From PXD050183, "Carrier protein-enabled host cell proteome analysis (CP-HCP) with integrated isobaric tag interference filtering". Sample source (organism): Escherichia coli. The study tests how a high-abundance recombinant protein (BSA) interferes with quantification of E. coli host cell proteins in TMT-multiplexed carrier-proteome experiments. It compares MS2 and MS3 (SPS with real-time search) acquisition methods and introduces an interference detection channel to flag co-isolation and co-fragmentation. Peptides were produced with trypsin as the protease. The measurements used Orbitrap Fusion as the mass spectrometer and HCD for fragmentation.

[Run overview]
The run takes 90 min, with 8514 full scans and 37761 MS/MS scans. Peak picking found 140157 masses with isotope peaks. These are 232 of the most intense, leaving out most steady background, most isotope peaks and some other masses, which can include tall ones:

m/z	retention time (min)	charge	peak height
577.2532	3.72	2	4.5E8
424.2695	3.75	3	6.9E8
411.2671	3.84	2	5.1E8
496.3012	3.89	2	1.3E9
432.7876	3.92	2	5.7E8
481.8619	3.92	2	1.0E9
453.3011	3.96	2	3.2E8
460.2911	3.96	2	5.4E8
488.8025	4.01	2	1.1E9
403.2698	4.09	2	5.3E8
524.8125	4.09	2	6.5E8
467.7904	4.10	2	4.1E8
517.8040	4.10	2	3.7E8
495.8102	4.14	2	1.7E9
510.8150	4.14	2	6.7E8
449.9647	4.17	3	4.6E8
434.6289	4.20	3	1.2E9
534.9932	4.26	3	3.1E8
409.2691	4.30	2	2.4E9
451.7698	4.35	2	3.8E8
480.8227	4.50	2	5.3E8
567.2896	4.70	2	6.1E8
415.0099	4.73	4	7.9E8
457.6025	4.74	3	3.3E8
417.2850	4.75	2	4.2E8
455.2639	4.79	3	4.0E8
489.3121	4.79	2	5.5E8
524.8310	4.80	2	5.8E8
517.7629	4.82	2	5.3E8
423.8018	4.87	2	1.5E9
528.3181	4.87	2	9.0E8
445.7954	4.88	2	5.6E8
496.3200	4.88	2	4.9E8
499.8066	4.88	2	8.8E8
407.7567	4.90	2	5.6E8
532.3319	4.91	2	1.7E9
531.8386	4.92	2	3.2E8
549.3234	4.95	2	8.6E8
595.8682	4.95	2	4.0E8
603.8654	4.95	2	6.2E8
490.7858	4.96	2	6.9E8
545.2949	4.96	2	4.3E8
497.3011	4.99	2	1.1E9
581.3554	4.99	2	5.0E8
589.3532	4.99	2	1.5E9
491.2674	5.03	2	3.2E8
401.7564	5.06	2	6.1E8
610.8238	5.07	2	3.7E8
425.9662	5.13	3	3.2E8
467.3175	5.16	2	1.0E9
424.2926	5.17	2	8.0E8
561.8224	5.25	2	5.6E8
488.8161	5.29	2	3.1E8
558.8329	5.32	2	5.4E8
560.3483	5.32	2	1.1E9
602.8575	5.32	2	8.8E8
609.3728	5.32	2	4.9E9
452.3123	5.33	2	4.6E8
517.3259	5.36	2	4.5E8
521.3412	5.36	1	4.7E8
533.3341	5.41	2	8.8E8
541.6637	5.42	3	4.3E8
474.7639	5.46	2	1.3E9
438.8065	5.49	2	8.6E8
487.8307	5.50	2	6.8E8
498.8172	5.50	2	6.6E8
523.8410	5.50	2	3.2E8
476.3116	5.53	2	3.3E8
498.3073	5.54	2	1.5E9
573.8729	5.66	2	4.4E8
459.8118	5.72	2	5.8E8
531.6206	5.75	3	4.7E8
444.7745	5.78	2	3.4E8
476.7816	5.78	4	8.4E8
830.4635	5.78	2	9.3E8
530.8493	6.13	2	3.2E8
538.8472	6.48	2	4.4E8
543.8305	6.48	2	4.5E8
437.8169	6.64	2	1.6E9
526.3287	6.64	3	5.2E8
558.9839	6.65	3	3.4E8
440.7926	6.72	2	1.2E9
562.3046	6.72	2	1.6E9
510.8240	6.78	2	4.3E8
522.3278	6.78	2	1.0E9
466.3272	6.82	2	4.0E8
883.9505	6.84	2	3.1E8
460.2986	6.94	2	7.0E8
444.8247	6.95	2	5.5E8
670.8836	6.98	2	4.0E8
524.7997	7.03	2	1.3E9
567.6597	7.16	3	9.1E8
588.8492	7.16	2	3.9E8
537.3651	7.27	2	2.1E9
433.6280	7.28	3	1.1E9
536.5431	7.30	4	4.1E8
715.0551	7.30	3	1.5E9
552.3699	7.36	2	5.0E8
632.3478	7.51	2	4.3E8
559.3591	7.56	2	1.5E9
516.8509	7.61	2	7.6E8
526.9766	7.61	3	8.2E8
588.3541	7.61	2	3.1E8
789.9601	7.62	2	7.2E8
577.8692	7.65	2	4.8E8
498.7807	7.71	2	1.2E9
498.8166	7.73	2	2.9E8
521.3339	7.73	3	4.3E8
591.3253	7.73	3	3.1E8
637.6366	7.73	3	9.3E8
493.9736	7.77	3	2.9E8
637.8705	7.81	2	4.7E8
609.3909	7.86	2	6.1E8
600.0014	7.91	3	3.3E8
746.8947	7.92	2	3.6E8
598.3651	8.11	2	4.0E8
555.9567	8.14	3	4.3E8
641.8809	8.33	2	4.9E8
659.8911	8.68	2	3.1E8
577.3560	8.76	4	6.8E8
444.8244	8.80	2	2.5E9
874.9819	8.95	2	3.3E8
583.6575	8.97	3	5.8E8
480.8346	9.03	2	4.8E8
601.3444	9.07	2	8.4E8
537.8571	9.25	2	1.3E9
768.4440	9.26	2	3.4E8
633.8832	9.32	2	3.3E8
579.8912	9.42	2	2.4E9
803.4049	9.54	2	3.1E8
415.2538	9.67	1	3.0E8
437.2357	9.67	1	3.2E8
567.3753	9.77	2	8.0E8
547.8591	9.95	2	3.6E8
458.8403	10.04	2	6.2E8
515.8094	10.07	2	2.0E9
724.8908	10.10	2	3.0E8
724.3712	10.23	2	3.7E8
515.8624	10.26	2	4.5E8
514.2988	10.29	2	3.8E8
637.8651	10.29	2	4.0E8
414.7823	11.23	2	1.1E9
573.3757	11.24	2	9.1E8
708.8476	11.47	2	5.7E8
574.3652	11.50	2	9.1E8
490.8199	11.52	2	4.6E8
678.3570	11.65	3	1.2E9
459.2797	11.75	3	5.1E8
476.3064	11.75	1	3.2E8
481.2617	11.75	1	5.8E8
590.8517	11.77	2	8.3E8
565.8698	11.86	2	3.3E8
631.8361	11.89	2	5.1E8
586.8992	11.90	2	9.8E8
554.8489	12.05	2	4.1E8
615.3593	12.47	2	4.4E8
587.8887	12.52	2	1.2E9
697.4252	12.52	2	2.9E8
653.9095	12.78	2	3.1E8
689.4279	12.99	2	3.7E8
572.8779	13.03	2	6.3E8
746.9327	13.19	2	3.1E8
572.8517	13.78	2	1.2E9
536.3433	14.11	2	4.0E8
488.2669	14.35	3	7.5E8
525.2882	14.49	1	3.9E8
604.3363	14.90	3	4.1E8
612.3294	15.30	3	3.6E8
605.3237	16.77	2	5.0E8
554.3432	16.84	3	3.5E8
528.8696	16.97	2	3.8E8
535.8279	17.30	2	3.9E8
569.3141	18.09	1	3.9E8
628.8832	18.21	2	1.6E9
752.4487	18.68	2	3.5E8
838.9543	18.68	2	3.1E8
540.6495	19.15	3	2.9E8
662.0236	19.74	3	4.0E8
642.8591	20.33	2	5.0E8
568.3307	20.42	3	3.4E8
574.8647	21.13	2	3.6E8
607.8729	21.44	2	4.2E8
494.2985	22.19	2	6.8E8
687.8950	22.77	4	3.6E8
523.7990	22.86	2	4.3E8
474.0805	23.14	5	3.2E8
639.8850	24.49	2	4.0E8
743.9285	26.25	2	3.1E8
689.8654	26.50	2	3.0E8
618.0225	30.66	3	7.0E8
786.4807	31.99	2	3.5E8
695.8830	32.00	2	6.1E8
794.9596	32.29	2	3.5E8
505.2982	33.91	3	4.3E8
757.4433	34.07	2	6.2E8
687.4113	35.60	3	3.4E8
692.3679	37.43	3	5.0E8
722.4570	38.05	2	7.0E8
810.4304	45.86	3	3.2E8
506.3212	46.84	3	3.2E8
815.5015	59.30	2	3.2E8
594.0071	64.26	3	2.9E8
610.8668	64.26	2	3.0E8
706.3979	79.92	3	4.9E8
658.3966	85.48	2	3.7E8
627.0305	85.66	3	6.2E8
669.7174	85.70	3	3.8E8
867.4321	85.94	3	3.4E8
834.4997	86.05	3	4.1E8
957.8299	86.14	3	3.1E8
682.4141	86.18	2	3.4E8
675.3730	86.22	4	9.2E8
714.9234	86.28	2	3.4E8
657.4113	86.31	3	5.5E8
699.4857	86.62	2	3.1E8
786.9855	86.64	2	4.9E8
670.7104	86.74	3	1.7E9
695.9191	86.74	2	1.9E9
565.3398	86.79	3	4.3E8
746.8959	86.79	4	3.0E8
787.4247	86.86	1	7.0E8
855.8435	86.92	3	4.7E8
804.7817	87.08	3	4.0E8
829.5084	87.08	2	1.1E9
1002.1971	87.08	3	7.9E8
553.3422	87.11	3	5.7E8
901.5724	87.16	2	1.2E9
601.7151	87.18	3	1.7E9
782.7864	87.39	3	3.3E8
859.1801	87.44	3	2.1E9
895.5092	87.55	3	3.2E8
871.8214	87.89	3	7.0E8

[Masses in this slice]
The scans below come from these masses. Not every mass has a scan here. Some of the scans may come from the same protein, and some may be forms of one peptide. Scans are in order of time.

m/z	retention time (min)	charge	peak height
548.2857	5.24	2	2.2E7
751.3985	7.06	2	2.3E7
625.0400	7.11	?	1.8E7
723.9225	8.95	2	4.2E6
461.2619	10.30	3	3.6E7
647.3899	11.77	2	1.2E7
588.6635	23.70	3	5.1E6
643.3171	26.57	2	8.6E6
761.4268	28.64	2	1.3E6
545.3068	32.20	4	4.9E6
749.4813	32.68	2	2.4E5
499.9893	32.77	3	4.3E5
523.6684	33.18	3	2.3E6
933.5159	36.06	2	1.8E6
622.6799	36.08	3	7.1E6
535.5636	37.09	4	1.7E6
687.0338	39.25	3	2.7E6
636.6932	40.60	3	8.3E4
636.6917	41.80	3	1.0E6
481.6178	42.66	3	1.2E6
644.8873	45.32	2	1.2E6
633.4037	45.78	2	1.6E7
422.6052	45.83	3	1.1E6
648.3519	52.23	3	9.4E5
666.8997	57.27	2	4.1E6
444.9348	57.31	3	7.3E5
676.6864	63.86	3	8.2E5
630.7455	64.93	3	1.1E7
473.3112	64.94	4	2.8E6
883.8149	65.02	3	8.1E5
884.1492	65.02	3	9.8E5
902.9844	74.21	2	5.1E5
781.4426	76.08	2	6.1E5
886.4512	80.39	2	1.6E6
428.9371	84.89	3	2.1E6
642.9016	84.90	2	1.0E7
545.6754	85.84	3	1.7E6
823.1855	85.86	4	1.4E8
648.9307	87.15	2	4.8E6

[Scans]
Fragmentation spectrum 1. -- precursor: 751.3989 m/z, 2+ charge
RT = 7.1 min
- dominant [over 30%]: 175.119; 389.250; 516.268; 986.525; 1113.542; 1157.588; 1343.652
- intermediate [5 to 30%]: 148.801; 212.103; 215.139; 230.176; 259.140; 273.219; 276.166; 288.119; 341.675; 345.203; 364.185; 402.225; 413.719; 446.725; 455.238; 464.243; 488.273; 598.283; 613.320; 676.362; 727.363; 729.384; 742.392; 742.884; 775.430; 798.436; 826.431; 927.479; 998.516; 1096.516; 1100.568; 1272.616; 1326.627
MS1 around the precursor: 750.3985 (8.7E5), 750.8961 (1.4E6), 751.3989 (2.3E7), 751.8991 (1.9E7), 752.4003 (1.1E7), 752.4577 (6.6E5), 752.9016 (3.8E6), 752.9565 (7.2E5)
Identified fragments:
175.119: y1
212.103: int NP
215.139: int IT
259.140: y2-17
276.166: y2
288.119: int TAD
345.203: b1
389.250: y3
402.225: b2
488.273: a3
516.268: b3
598.283: int PNVTAD
613.320: b4
676.362: y6
727.363: b5
742.392: p-18(2+)
742.884: p-17(2+)
775.430: y7
798.436: a6
826.431: b6
927.479: b7
986.525: y9
998.516: b8
1096.516: b9-17
1100.568: y10
1113.542: b9
1157.588: y11
Rank 1: (tmt)-DGNPNVTADITR - very strong, 99%
Source protein: Phosphoenolpyruvate carboxylase (ppc, Q8X743)

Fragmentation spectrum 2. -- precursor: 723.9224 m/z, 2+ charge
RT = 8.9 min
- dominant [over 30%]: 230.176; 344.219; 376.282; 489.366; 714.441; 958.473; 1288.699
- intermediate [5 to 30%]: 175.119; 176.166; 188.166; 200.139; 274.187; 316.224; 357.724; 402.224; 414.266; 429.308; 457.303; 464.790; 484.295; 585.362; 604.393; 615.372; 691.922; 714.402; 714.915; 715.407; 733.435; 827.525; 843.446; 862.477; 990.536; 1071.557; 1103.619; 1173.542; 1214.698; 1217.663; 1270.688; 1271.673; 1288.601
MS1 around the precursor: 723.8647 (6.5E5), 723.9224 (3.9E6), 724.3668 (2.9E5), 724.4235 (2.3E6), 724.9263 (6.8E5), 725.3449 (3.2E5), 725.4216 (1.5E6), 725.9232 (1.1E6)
Identified fragments:
316.224: a1
344.219: b1
376.282: y1
429.308: a2
457.303: b2
489.366: y2
585.362: b3
604.393: y3
714.402: b4
714.915: p-18(2+)
715.407: p-17(2+)
733.435: y4
843.446: b5
862.477: y5
958.473: b6
990.536: y6
1071.557: b7
1103.619: y7
Rank 1: (tmt)-NLQEEDIK(tmt) - very strong, 99%
Source protein: Phosphoenolpyruvate carboxylase (ppc, Q8X743)

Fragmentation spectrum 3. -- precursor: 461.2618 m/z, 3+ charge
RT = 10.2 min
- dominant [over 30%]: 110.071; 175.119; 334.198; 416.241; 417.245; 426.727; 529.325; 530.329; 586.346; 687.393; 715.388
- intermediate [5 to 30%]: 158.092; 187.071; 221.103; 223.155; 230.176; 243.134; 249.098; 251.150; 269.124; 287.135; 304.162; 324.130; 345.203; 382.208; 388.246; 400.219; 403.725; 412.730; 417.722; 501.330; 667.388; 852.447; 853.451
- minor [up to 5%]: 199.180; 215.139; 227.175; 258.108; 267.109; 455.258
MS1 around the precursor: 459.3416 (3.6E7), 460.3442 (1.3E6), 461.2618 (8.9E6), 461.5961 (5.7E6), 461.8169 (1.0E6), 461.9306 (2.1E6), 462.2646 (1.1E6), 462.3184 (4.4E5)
Identified fragments:
110.071: imm H
158.092: y1-17
175.119: y1
187.071: int GE
199.180: int IL-28
215.139: int LE-28
223.155: int HI-28
227.175: int IL
243.134: int LE
249.098: int EH-18
251.150: int HI
267.109: int EH
287.135: y2-17
304.162: y2
324.130: int GEH
334.198: y5(2+)
345.203: b1
388.246: a2
400.219: y3-17
416.241: b2
417.245: y3
417.722: b6-18(2+)
426.727: b6(2+)
455.258: p-18(3+)
501.330: a3
529.325: b3
530.329: y4
586.346: b4
667.388: y5
687.393: a5
715.388: b5
852.447: b6
853.451: y7
Rank 1: (tmt)-DALGEHILER - very strong, 99%
Source protein: Phosphoenolpyruvate carboxylase (ppc, Q8X743)

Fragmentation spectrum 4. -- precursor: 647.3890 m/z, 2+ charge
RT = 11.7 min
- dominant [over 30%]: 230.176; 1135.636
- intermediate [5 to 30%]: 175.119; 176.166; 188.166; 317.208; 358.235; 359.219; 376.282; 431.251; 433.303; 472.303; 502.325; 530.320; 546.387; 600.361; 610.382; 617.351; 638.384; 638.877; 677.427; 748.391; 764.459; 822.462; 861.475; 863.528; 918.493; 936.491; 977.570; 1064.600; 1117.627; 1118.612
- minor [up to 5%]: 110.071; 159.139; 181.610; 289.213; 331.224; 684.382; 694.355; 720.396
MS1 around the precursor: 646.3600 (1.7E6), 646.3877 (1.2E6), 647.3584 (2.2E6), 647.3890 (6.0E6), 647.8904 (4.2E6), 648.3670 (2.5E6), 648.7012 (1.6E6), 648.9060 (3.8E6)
Identified fragments:
289.213: a1
317.208: b1
376.282: y1
431.251: b2
433.303: y2
502.325: a3
530.320: b3
546.387: y3
617.351: b4
638.384: p-18(2+)
638.877: p-17(2+)
677.427: y4
720.396: a5
748.391: b5
764.459: y5
861.475: b6
863.528: y6
918.493: b7
977.570: y7
Rank 1: (tmt)-SNVSMLGK(tmt) - very strong, 99%
Source protein: Phosphoenolpyruvate carboxylase (ppc, Q8X743)

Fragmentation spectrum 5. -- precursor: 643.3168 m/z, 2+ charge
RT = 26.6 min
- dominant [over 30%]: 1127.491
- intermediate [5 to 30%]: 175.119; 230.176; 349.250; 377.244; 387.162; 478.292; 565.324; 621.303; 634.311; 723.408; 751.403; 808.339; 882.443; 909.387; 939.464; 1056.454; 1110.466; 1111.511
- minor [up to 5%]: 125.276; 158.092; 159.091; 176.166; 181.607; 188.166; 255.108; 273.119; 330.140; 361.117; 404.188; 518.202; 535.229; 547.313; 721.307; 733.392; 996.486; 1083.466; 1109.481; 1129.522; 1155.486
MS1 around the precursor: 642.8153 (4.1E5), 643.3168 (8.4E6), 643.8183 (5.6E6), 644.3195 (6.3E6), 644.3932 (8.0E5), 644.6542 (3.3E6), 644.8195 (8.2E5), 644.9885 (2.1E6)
Identified fragments:
158.092: y1-17
159.091: imm W
175.119: y1
273.119: y2-17
330.140: y3-17
349.250: a1
361.117: int MGGD
377.244: b1
387.162: y4-17
404.188: y4
478.292: b2
518.202: y5-17
535.229: y5
547.313: b3-18
565.324: b3
634.311: p-18(2+)
721.307: y6
723.408: a4
733.392: b4-18
751.403: b4
808.339: y7
882.443: b5
909.387: y8
939.464: b6
996.486: b7
1111.511: b8
Rank 1: (tmt)-FTSWMGGDR - very strong, 99%
Source protein: Phosphoenolpyruvate carboxylase (ppc, Q8X743)

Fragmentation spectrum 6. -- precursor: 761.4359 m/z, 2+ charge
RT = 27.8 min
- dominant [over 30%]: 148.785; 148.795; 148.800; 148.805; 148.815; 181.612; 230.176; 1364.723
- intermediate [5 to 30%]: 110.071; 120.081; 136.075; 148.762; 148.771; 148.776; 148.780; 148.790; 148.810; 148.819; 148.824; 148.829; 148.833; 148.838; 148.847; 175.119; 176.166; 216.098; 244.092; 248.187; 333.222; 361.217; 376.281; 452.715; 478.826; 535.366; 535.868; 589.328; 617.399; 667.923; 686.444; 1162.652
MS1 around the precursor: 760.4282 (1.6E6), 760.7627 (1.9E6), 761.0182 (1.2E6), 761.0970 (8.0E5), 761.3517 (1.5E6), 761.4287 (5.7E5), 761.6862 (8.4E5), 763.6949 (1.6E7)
Identified fragments:
333.222: a1
361.217: b1
376.281: y1
589.328: b3
Rank 1: (tmt)-MVEVNAC(cam)LK(tmt) - strong, 90%
Source protein: Phosphoenolpyruvate carboxylase (ppc, Q8X743)

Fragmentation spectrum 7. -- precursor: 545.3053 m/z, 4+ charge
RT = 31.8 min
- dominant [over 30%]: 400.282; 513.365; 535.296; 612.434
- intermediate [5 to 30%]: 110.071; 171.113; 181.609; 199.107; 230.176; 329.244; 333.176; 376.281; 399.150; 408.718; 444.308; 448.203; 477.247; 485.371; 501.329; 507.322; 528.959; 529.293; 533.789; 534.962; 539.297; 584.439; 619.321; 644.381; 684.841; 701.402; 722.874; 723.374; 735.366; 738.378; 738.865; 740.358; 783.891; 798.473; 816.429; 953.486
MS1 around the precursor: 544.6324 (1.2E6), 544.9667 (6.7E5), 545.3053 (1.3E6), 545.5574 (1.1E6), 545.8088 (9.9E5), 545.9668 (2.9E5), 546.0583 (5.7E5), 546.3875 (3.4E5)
Identified fragments:
110.071: imm H
171.113: int PT-28
199.107: int PT
329.244: b1
376.281: y1
400.282: b2
408.718: y5(2+)
477.247: y6(2+)
485.371: a3
507.322: y2
513.365: b3
533.789: y7(2+)
584.439: a4
612.434: b4
619.321: y9(2+)
644.381: y3
684.841: y10(2+)
701.402: y4
735.366: y11(2+)
783.891: y12(2+)
816.429: y5
953.486: y6
Rank 1: (tmt)-VALVPTMGNLHDGHMK(tmt) - very strong, 99%
Source protein: Pantothenate synthetase (panC, Q8X930)

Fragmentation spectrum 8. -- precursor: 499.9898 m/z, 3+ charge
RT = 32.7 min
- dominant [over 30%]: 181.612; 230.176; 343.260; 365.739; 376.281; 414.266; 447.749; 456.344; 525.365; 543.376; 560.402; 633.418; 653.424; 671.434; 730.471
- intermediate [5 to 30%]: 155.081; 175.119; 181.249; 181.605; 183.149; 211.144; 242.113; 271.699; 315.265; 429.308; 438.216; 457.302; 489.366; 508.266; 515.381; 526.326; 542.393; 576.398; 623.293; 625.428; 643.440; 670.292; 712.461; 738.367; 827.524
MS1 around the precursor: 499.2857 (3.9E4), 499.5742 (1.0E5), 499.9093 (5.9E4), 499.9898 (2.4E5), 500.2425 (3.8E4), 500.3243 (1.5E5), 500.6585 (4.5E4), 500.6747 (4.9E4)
Identified fragments:
155.081: int PG
315.265: a1
343.260: b1
365.739: y5(2+)
376.281: y1
414.266: y6(2+)
456.344: b2
489.366: y2
515.381: a3
525.365: b3-18
543.376: b3
576.398: y3
633.418: y4
643.440: a4
653.424: b4-18
671.434: b4
712.461: y5-18
730.471: y5
827.524: y6
Rank 1: (tmt)-LLSQPPGSLK(tmt) - very strong, 99%
Source protein: Phosphoenolpyruvate carboxylase (ppc, Q8X743)

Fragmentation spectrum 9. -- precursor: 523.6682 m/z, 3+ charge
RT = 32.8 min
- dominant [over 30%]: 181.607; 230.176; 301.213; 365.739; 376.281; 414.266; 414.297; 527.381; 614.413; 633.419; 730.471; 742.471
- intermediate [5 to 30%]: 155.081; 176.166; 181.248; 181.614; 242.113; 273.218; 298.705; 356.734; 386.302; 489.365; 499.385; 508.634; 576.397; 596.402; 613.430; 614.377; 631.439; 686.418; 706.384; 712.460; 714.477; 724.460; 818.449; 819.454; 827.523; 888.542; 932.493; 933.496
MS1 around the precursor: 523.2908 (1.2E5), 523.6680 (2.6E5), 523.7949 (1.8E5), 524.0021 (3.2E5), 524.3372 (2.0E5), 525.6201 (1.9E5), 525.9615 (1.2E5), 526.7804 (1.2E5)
Against scan 8, the neutral mass is about 71.04 Da heavier. Shared peaks include scan 8's y1, y2, y3, y4, y5, y5(2+), y6 and y6(2+). Moved by the same mass: scan 8's b1 to 414.297 (b2 here), b2 to 527.381 (b3 here), b3 to 614.413 (b4 here), b4 to 742.471 (b5 here).
Identified fragments:
155.081: int PG
273.218: a1
301.213: b1
356.734: y5-18(2+)
365.739: y5(2+)
376.281: y1
386.302: a2
414.266: y6(2+)
414.297: b2
489.365: y2
499.385: a3
527.381: b3
576.397: y3
596.402: b4-18
614.413: b4
633.419: y4
712.460: y5-18
714.477: a5
724.460: b5-18
730.471: y5
742.471: b5
827.523: y6
Rank 1: (tmt)-ALLSQPPGSLK(tmt) - very strong, 99%
Source protein: Phosphoenolpyruvate carboxylase (ppc, Q8X743)

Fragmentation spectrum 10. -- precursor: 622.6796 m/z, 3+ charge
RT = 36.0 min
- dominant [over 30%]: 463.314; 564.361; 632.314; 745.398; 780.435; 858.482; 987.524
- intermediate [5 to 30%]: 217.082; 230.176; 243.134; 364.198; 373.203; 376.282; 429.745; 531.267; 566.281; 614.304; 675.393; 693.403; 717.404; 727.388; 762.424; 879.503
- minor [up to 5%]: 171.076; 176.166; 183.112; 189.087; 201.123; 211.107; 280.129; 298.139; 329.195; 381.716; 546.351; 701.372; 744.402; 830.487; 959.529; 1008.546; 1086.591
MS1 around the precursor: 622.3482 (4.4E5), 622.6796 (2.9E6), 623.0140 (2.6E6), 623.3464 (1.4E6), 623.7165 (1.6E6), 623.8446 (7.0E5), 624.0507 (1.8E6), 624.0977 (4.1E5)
Identified fragments:
171.076: int TS-18
189.087: int TS
217.082: int DT
243.134: int LE
376.282: y1
381.716: y5-18(2+)
463.314: y2
531.267: b3
546.351: y3-18
564.361: y3
614.304: b4-18
632.314: b4
675.393: y4-18
693.403: y4
717.404: a5
727.388: b5-18
745.398: b5
762.424: y5-18
780.435: y5
830.487: a6
858.482: b6
879.503: y6
959.529: a7
987.524: b7
1008.546: y7
1086.591: b8
Rank 1: (tmt)-DADTLLEVSETSK(tmt) - very strong, 99%
Source protein: Pantothenate synthetase (panC, Q8X930)

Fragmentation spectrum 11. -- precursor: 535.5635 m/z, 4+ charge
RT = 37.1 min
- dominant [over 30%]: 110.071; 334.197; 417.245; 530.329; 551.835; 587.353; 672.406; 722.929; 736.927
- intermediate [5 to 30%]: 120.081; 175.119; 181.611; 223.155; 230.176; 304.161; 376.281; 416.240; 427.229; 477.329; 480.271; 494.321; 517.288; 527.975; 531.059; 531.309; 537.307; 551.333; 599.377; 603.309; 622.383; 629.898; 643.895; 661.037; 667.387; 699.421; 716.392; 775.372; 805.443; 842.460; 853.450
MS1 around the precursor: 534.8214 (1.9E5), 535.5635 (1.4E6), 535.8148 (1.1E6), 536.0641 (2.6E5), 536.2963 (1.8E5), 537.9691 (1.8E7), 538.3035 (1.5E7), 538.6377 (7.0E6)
Compared with scan 3, the neutral mass is about 757.46 Da heavier. The peaks in common include scan 3's y1, y2, y3, y4, y5, y5(2+) and y7. Shifted by that mass, divided by the ion's charge: that scan's b6(2+) to 805.443 (b11(2+) here).
Identified fragments:
110.071: imm H
175.119: y1
304.161: y2
334.197: y5(2+)
416.240: b2
417.245: y3
427.229: y7(2+)
494.321: b5(2+)
517.288: b3
530.329: y4
531.059: p-18(4+)
531.309: p-17(4+)
537.307: b11(3+)
551.835: b6(2+)
587.353: b7(2+)
643.895: b8(2+)
667.387: y5
672.406: b9(2+)
736.927: b10(2+)
805.443: b11(2+)
853.450: y7
Rank 1: (tmt)-GETIK(tmt)DALGEHILER - very strong, 99%
Source protein: Phosphoenolpyruvate carboxylase (ppc, Q8X743)

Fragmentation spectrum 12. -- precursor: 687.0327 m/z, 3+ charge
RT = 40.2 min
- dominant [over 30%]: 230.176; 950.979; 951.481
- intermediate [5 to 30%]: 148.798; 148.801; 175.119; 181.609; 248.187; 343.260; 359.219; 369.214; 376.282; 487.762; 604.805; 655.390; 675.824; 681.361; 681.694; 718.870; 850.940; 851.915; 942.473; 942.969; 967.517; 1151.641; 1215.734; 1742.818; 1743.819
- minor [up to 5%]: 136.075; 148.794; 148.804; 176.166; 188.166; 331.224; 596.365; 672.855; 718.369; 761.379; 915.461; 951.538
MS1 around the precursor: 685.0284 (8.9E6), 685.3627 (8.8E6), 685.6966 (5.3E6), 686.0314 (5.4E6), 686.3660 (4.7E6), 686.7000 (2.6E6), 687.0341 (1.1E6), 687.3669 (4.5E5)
Identified fragments:
136.075: imm Y
331.224: a1
359.219: b1
376.282: y1
487.762: y6(2+)
596.365: y3
672.855: y9(2+)
681.361: p-17(3+)
681.694: p-17(3+) iso1
850.940: y12(2+)
Rank 1: (tmt)-ELNEQLEENLGYK(tmt) with a sodium ion in place of a proton (+21.982 Da) (unlocalised) - very weak, 35%
Source protein: Phosphoenolpyruvate carboxylase (ppc, Q8X743), if the peptide is right

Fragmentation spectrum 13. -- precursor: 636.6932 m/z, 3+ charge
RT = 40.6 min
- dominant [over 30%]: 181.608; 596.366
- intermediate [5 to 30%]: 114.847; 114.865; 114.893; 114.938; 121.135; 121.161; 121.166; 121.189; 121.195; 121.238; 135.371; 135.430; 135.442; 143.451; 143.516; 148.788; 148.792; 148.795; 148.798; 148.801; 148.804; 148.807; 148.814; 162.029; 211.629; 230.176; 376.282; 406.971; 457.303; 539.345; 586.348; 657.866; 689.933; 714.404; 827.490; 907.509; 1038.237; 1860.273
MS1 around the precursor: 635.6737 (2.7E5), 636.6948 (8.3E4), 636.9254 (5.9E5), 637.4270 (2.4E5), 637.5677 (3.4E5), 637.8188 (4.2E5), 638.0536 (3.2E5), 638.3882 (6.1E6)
Identified fragments:
376.282: y1
457.303: b2
539.345: y2
586.348: b3
596.366: y3
714.404: b4
827.490: b5
Rank 1: (tmt)-LNEQLEENLGYK(tmt) - very strong, 99%
Source protein: Phosphoenolpyruvate carboxylase (ppc, Q8X743)

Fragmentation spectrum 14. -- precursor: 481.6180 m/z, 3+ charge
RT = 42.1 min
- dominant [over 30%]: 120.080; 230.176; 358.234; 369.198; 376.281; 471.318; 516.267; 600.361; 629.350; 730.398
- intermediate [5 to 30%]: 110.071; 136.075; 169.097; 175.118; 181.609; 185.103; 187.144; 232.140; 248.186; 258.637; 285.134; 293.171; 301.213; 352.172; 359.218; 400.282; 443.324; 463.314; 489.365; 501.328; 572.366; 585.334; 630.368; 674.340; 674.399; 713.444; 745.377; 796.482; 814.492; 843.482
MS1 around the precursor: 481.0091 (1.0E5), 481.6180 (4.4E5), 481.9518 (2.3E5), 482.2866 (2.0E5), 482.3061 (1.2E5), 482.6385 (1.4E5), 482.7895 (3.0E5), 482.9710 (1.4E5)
Identified fragments:
110.071: imm H
120.080: imm F
175.118: y1
185.103: y3(2+)
232.140: y2
258.637: y4(2+)
285.134: int FH
352.172: y3-17
369.198: y3
516.267: y4
600.361: b4
629.350: y5
713.444: b5
730.398: y6
796.482: b6-18
814.492: b6
843.482: y7
Rank 1: (tmt)-AGIELTLFHGR - very strong, 99%
Source protein: Phosphoenolpyruvate carboxylase (ppc, Q8X743)

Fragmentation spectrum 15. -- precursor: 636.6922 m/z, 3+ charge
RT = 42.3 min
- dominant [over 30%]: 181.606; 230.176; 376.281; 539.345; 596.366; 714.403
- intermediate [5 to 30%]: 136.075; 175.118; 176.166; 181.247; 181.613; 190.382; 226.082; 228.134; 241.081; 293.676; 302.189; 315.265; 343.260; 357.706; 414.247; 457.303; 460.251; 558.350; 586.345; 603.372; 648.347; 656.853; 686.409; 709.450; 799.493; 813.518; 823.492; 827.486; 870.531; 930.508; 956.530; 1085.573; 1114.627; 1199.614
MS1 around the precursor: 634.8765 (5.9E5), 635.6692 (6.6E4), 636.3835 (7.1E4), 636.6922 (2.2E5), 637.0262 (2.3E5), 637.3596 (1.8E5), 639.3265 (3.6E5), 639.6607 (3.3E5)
The same precursor as scan 13, but 2 min later. The peaks in common include scan 13's b2, b3, b4, b5, y1, y2 and y3.
Identified fragments:
136.075: imm Y
228.134: int NL
315.265: a1
343.260: b1
376.281: y1
457.303: b2
539.345: y2
558.350: a3
586.345: b3
596.366: y3
686.409: a4
709.450: y4
714.403: b4
799.493: a5
823.492: y5
827.486: b5
956.530: b6
1085.573: b7
1199.614: b8
Rank 1: (tmt)-LNEQLEENLGYK(tmt) - very strong, 99%
Source protein: Phosphoenolpyruvate carboxylase (ppc, Q8X743)

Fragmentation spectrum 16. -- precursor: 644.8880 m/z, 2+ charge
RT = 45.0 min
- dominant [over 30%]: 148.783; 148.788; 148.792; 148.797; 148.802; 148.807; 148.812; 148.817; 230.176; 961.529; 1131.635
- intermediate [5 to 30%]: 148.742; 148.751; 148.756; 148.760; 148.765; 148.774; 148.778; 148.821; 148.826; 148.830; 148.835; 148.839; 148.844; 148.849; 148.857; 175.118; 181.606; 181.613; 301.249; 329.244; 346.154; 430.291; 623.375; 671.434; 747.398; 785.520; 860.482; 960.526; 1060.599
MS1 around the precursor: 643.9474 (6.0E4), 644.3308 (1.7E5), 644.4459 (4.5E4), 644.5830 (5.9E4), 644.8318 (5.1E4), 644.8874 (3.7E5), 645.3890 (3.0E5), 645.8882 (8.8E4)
Identified fragments:
175.118: y1
301.249: a1
329.244: b1
346.154: y3-17
430.291: b2
671.434: b5
960.526: y10
Rank 1: (tmt)-VTIAGIAAGMR - weak, 60%
Source protein: Phosphoenolpyruvate carboxylase (ppc, Q8X743), if the peptide is right

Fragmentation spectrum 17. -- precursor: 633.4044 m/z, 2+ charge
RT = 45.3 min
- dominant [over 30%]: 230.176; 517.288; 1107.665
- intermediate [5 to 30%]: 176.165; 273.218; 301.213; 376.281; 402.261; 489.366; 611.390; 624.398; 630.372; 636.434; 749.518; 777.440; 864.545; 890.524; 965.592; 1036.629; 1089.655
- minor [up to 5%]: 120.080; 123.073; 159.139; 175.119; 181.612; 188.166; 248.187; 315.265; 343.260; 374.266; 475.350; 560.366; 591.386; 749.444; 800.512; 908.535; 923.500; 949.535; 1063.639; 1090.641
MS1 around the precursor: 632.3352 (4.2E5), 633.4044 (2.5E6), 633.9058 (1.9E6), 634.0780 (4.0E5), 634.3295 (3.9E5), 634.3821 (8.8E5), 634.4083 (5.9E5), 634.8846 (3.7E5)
Identified fragments:
120.080: imm F
273.218: a1
301.213: b1
374.266: a2
376.281: y1
402.261: b2
489.366: y2
517.288: b3
624.398: p-18(2+)
630.372: b4
636.434: y3
749.444: a5
749.518: y4
777.440: b5
864.545: y5
890.524: b6
965.592: y6
Rank 1: (tmt)-ATDLFLK(tmt) - very strong, 99%
Source protein: Phosphoenolpyruvate carboxylase (ppc, Q8X743)

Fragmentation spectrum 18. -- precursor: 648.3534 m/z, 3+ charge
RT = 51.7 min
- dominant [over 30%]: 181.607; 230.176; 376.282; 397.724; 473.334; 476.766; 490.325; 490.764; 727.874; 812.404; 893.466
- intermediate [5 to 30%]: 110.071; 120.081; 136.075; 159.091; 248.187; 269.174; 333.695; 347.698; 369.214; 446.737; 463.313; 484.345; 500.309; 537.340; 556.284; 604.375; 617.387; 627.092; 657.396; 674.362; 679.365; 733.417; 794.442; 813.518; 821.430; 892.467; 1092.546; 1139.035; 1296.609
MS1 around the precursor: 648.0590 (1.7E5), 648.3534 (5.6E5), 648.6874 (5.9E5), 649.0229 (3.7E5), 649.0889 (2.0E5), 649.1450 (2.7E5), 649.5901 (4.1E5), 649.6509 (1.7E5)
Identified fragments:
110.071: imm H
159.091: imm W
269.174: b3(2+)
333.695: b4(2+)
369.214: b5(2+)
376.282: y1
397.724: b6(2+)
473.334: y2
490.764: b7(2+)
537.340: b3
556.284: b8(2+)
604.375: y3
733.417: y4
794.442: b6
Rank 1: (tmt)-GLHEAGWMVEMPK(tmt) - very strong, 99%
Source protein: Glutamate-pyruvate aminotransferase AlaC (alaC, P77434)

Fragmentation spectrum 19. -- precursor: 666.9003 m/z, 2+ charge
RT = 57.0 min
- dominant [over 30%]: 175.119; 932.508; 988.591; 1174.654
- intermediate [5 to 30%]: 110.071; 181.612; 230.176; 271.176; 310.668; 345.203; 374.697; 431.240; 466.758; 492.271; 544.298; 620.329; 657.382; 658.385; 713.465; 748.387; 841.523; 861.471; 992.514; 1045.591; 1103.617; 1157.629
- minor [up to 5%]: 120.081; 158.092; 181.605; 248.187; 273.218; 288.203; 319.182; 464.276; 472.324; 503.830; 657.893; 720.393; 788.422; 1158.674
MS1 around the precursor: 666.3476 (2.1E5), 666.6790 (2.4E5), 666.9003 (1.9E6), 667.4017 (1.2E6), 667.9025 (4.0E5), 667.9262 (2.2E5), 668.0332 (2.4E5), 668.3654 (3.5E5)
Identified fragments:
120.081: imm F
158.092: y1-17
175.119: y1
271.176: y2-17
288.203: y2
345.203: b1
464.276: a2
472.324: y4
492.271: b2
620.329: b3
657.893: p-18(2+)
658.385: p-17(2+)
713.465: y6
720.393: a4
748.387: b4
841.523: y7
861.471: b5
932.508: b6
988.591: y8
1045.591: b7
1158.674: b8
Rank 1: (tmt)-DFQQLALIR - very strong, 99%
Source protein: Pantothenate synthetase (panC, Q8X930)

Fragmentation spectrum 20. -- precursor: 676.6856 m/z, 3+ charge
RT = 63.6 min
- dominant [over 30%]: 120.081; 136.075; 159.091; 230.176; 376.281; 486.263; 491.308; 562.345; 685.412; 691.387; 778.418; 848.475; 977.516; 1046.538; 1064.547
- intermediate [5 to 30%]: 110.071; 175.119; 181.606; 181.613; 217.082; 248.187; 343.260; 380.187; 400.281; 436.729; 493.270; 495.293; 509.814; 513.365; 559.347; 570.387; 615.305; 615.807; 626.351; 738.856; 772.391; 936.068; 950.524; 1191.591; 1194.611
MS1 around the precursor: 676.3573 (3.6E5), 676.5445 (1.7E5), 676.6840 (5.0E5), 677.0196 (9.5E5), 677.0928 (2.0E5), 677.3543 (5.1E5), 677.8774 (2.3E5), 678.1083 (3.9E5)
Identified fragments:
136.075: imm Y
159.091: imm W
217.082: int ES
343.260: b1
376.281: y1
400.281: b2
491.308: y2
513.365: b3
562.345: y3
570.387: b4
685.412: b5
691.387: y4
778.418: y5
848.475: b6
977.516: b7
1046.538: b8-18
1064.547: b8
Rank 1: (tmt)-LGIGDYESWSEADK(tmt) - very strong, 99%
Source protein: Phosphoenolpyruvate carboxylase (ppc, Q8X743)

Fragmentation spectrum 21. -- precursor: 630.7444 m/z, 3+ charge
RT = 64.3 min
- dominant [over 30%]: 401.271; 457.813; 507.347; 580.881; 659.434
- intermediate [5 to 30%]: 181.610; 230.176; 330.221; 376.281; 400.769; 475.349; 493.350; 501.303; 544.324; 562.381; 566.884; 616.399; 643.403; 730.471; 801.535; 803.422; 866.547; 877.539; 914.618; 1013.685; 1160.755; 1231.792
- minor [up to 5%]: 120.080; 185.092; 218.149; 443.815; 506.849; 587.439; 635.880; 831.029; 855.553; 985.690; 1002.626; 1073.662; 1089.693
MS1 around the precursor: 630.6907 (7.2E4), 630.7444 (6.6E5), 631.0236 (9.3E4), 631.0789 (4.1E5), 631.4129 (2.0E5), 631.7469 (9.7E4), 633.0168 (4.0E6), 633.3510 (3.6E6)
Identified fragments:
120.080: imm F
330.221: y4(2+)
376.281: y1
401.271: b3(2+)
457.813: b4(2+)
475.349: y2
507.347: b5(2+)
562.381: y3
580.881: b6(2+)
587.439: b1
616.399: b7(2+)
643.403: y10-18(2+)
659.434: y4
730.471: y5
801.535: b3
877.539: y6
914.618: b4
985.690: a5
1013.685: b5
1089.693: y8
1160.755: b6
1231.792: b7
Rank 1: (tmt)-K(tmt)VDLVFAPSVK(tmt) - very strong, 99%
Source protein: Pantothenate synthetase (panC, Q8X930)

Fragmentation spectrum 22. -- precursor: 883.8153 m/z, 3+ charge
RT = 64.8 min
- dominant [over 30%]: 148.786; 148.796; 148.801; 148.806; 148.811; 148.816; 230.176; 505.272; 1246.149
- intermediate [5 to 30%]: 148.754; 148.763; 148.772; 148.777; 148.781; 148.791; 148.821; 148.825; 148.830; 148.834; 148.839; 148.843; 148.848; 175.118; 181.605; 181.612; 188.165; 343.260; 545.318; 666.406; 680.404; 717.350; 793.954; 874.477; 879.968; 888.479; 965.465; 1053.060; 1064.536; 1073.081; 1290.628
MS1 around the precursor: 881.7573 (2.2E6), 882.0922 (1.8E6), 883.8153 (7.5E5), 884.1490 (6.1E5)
Identified fragments:
175.118: y1
343.260: b1
505.272: y4
545.318: b3
680.404: b8(2+)
717.350: y6
874.477: b6
879.968: y13-17(2+)
888.479: y13(2+)
965.465: y8
1053.060: y16(2+)
1064.536: y9
1073.081: b15(2+)
1290.628: y11
Rank 1: (tmt)-ISDLTDQK(tmt)PEVTFPDTQTR - very strong, 99%
Source protein: Glutathione/L-cysteine transport system ATP-binding/permease protein CydC (cydC, P23886)

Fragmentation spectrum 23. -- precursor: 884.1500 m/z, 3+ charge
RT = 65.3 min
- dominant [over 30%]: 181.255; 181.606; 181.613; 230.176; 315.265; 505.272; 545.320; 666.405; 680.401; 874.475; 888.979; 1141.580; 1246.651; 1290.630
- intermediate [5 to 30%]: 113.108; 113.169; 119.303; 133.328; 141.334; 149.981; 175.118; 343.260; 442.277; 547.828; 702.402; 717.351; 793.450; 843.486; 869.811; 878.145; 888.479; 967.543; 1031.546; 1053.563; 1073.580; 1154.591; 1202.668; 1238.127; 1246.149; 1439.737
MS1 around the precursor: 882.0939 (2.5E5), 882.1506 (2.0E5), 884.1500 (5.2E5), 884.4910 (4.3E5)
Identified fragments:
175.118: y1
315.265: a1
343.260: b1
505.272: y4
545.320: b3
680.401: b8(2+)
702.402: int TDQK(tmt)
717.351: y6
793.450: b10(2+)
874.475: b6
878.145: p-17(3+)
888.479: y13(2+)
888.979: y13(2+) iso1
1290.630: y11
Rank 1: (tmt)-ISDLTDQK(tmt)PEVTFPDTQTR isolated at M+1 - weak, 55%
Source protein: Glutathione/L-cysteine transport system ATP-binding/permease protein CydC (cydC, P23886), if the peptide is right

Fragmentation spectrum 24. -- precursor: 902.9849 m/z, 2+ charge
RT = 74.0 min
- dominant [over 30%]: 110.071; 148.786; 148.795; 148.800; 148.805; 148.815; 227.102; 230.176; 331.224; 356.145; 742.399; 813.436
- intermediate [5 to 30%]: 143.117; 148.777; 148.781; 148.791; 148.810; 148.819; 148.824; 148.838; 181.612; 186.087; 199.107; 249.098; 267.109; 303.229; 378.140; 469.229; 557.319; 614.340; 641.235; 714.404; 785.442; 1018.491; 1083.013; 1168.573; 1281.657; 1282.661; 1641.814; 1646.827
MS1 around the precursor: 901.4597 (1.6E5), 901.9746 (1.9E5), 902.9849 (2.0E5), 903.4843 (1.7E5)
Identified fragments:
331.224: a1
Rank 1: (tmt)-ENSLWQGVPNYLR - weak, 60%
Source protein: Phosphoenolpyruvate carboxylase (ppc, Q8X743), if the peptide is right

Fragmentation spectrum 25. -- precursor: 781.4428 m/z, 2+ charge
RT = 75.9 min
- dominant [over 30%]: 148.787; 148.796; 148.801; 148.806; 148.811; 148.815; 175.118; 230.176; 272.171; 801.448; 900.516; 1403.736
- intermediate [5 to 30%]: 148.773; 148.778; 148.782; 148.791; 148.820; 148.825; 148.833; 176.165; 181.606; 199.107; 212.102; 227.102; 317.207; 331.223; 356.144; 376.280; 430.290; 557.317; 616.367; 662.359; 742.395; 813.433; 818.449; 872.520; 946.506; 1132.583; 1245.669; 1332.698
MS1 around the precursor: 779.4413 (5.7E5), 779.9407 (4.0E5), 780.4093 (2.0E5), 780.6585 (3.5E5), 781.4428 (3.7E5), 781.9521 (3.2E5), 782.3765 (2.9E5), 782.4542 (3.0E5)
Identified fragments:
175.118: y1
430.290: b2
616.367: b3
662.359: y5
801.448: b5
818.449: y7
872.520: a6
900.516: b6
946.506: y8
1132.583: y9
1245.669: y10
Rank 1: (tmt)-SLWQGVPNYLR - very strong, 99%
Source protein: Phosphoenolpyruvate carboxylase (ppc, Q8X743)

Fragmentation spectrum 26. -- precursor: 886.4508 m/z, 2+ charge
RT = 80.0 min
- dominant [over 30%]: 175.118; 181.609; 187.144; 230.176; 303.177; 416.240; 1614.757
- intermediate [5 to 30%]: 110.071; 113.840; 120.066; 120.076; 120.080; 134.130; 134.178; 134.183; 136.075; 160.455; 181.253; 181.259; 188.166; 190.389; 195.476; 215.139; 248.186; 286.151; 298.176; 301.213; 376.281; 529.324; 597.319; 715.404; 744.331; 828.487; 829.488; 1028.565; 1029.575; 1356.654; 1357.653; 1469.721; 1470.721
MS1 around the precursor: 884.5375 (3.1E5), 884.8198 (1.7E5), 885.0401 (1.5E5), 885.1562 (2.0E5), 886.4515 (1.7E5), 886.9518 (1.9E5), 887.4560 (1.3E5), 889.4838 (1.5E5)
Identified fragments:
136.075: imm Y
175.118: y1
286.151: y2-17
301.213: b1
303.177: y2
416.240: b2
529.324: b3
715.404: b4
744.331: y5
828.487: b5
1028.565: b7
1029.575: b7 iso1
1356.654: y10
1469.721: b10
1470.721: b10 iso1
Rank 1: (tmt)-ADLWLAEYYDQR - very strong, 99%
Source protein: Phosphoenolpyruvate carboxylase (ppc, Q8X743)

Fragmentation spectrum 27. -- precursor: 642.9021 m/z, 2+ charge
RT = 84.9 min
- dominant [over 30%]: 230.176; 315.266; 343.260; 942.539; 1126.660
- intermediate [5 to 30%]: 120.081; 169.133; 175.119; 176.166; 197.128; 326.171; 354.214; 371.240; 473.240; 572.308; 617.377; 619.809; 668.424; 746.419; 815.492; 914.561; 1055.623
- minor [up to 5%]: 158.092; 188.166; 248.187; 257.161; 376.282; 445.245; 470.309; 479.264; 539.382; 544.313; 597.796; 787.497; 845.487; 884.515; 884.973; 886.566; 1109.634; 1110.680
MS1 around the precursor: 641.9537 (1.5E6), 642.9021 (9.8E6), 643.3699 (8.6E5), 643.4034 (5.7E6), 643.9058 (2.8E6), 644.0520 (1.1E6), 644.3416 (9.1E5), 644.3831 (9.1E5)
Identified fragments:
120.081: imm F
158.092: y1-17
169.133: int PV-28
175.119: y1
197.128: int PV
257.161: y2-17
326.171: int PVE
354.214: y3-17
371.240: y3
470.309: y4
473.240: int PVEF
539.382: b3
572.308: int PVEFV
617.377: y5
668.424: b4
746.419: y6
787.497: a5
815.492: b5
845.487: y7
886.566: a6
914.561: b6
942.539: y8
1110.680: b8
Rank 1: (tmt)-LPVEFVPVR - very strong, 99%
Source protein: Phosphoenolpyruvate carboxylase (ppc, Q8X743)

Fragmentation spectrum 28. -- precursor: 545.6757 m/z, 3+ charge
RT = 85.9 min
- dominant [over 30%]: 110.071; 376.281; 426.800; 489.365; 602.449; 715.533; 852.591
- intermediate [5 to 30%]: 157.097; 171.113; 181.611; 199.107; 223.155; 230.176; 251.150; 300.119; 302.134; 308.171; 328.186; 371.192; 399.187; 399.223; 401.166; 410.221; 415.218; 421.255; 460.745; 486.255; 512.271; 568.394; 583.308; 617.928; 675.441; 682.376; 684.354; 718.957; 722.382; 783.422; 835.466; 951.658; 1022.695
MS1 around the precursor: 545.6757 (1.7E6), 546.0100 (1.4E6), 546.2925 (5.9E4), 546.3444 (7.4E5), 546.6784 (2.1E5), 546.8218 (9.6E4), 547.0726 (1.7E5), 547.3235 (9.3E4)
Identified fragments:
110.071: imm H
171.113: a2
199.107: b2
223.155: int HL-28
251.150: int HL
300.119: int PSD
302.134: int SDV
308.171: int AVH
328.186: int DVL
376.281: y1
399.187: int PSDV
399.223: int DVLA
401.166: b4
415.218: int SDVL
421.255: int LAVH
426.800: y5(2+)
460.745: b9(2+)
489.365: y2
512.271: int PSDVL
568.394: y8(2+)
583.308: int PSDVLA
602.449: y3
617.928: y9(2+)
675.441: y10(2+)
684.354: b7
715.533: y4
718.957: y11(2+)
783.422: b8
852.591: y5
951.658: y6
1022.695: y7
Rank 1: TPSDVLAVHLLLK(tmt) - very strong, 99%
Source protein: Phosphoenolpyruvate carboxylase (ppc, Q8X743)

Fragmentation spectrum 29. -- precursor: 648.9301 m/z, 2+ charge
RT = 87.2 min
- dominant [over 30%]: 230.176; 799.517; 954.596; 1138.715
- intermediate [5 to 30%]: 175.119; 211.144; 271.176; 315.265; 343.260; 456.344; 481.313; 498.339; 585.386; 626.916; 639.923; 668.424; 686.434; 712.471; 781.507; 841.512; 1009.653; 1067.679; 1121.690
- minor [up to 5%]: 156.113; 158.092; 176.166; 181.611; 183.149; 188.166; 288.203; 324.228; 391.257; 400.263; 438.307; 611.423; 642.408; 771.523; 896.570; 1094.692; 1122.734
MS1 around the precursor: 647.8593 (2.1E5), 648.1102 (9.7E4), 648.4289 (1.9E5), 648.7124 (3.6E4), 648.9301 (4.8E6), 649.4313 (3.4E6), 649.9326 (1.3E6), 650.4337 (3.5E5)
Identified fragments:
158.092: y1-17
175.119: y1
183.149: int LP-28
211.144: int LP
271.176: y2-17
288.203: y2
315.265: a1
324.228: int LPL
343.260: b1
456.344: b2
481.313: y4-17
498.339: y4
585.386: b3
611.423: y5
639.923: p-18(2+)
668.424: b4-18
686.434: b4
712.471: y6
771.523: a5
781.507: b5-18
799.517: b5
841.512: y7
896.570: b6
954.596: y8
1009.653: b7
1122.734: b8
Rank 1: (tmt)-IIETLPLLR - very strong, 99%
Source protein: Pantothenate synthetase (panC, Q8X930)

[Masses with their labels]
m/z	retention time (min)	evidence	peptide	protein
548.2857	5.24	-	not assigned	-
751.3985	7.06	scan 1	(tmt)-DGNPNVTADITR	ppc
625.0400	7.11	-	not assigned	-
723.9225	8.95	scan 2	(tmt)-NLQEEDIK(tmt)	ppc
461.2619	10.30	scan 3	(tmt)-DALGEHILER	ppc
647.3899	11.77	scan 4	(tmt)-SNVSMLGK(tmt)	ppc
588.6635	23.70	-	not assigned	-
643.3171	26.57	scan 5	(tmt)-FTSWMGGDR	ppc
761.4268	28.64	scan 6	(tmt)-MVEVNAC(cam)LK(tmt)	ppc
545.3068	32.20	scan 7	(tmt)-VALVPTMGNLHDGHMK(tmt)	panC
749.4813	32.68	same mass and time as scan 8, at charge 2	(tmt)-LLSQPPGSLK(tmt)	ppc
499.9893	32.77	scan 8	(tmt)-LLSQPPGSLK(tmt)	ppc
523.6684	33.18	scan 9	(tmt)-ALLSQPPGSLK(tmt)	ppc
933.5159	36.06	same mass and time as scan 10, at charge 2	(tmt)-DADTLLEVSETSK(tmt)	panC
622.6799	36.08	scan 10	(tmt)-DADTLLEVSETSK(tmt)	panC
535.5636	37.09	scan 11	(tmt)-GETIK(tmt)DALGEHILER	ppc
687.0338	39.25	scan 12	(tmt)-ELNEQLEENLGYK(tmt) + a sodium ion in place of a proton (+21.982 Da) (site open) (only a guess)	ppc, if the peptide is right
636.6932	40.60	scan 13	(tmt)-LNEQLEENLGYK(tmt)	ppc
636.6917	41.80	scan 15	(tmt)-LNEQLEENLGYK(tmt)	ppc
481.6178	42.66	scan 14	(tmt)-AGIELTLFHGR	ppc
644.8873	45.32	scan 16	(tmt)-VTIAGIAAGMR (uncertain)	ppc, if the peptide is right
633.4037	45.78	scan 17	(tmt)-ATDLFLK(tmt)	ppc
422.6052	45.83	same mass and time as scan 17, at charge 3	(tmt)-ATDLFLK(tmt)	ppc
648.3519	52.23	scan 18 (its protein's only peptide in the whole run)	(tmt)-GLHEAGWMVEMPK(tmt)	alaC (rests on one peptide)
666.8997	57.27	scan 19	(tmt)-DFQQLALIR	panC
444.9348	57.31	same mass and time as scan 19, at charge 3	(tmt)-DFQQLALIR	panC
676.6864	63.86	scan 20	(tmt)-LGIGDYESWSEADK(tmt)	ppc
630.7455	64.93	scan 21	(tmt)-K(tmt)VDLVFAPSVK(tmt)	panC
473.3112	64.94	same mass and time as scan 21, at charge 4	(tmt)-K(tmt)VDLVFAPSVK(tmt)	panC
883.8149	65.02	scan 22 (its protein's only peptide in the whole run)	(tmt)-ISDLTDQK(tmt)PEVTFPDTQTR	cydC (rests on one peptide)
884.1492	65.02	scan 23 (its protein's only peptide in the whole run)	(tmt)-ISDLTDQK(tmt)PEVTFPDTQTR isolated at M+1 (uncertain)	cydC, if the peptide is right (rests on one peptide)
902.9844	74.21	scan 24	(tmt)-ENSLWQGVPNYLR (uncertain)	ppc, if the peptide is right
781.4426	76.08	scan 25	(tmt)-SLWQGVPNYLR	ppc
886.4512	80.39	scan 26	(tmt)-ADLWLAEYYDQR	ppc
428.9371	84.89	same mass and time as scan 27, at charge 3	(tmt)-LPVEFVPVR	ppc
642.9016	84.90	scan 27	(tmt)-LPVEFVPVR	ppc
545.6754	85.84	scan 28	TPSDVLAVHLLLK(tmt)	ppc
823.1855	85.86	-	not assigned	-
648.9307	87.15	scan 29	(tmt)-IIETLPLLR	panC

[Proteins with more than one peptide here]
- Scans 1, 2, 3, 4, 5, 6, 8, 9, 11, 13, 14, 15, 17, 20, 25, 26, 27 and 28: 17 peptides of Phosphoenolpyruvate carboxylase (ppc, Q8X743). These scans cover residues 10-17, 20-34, 151-159, 212-222, 224-265, 275-281, 413-426, 479-491, 571-581, 595-605, 774-785 and 800-807 of its 883 residues. Scans 12, 16 and 24 may belong here too.
- Scans 7, 10, 19, 21 and 29: 5 peptides of Pantothenate synthetase (panC, Q8X930). These scans cover residues 3-11, 24-39, 86-96, 152-160 and 247-259 of its 283 residues.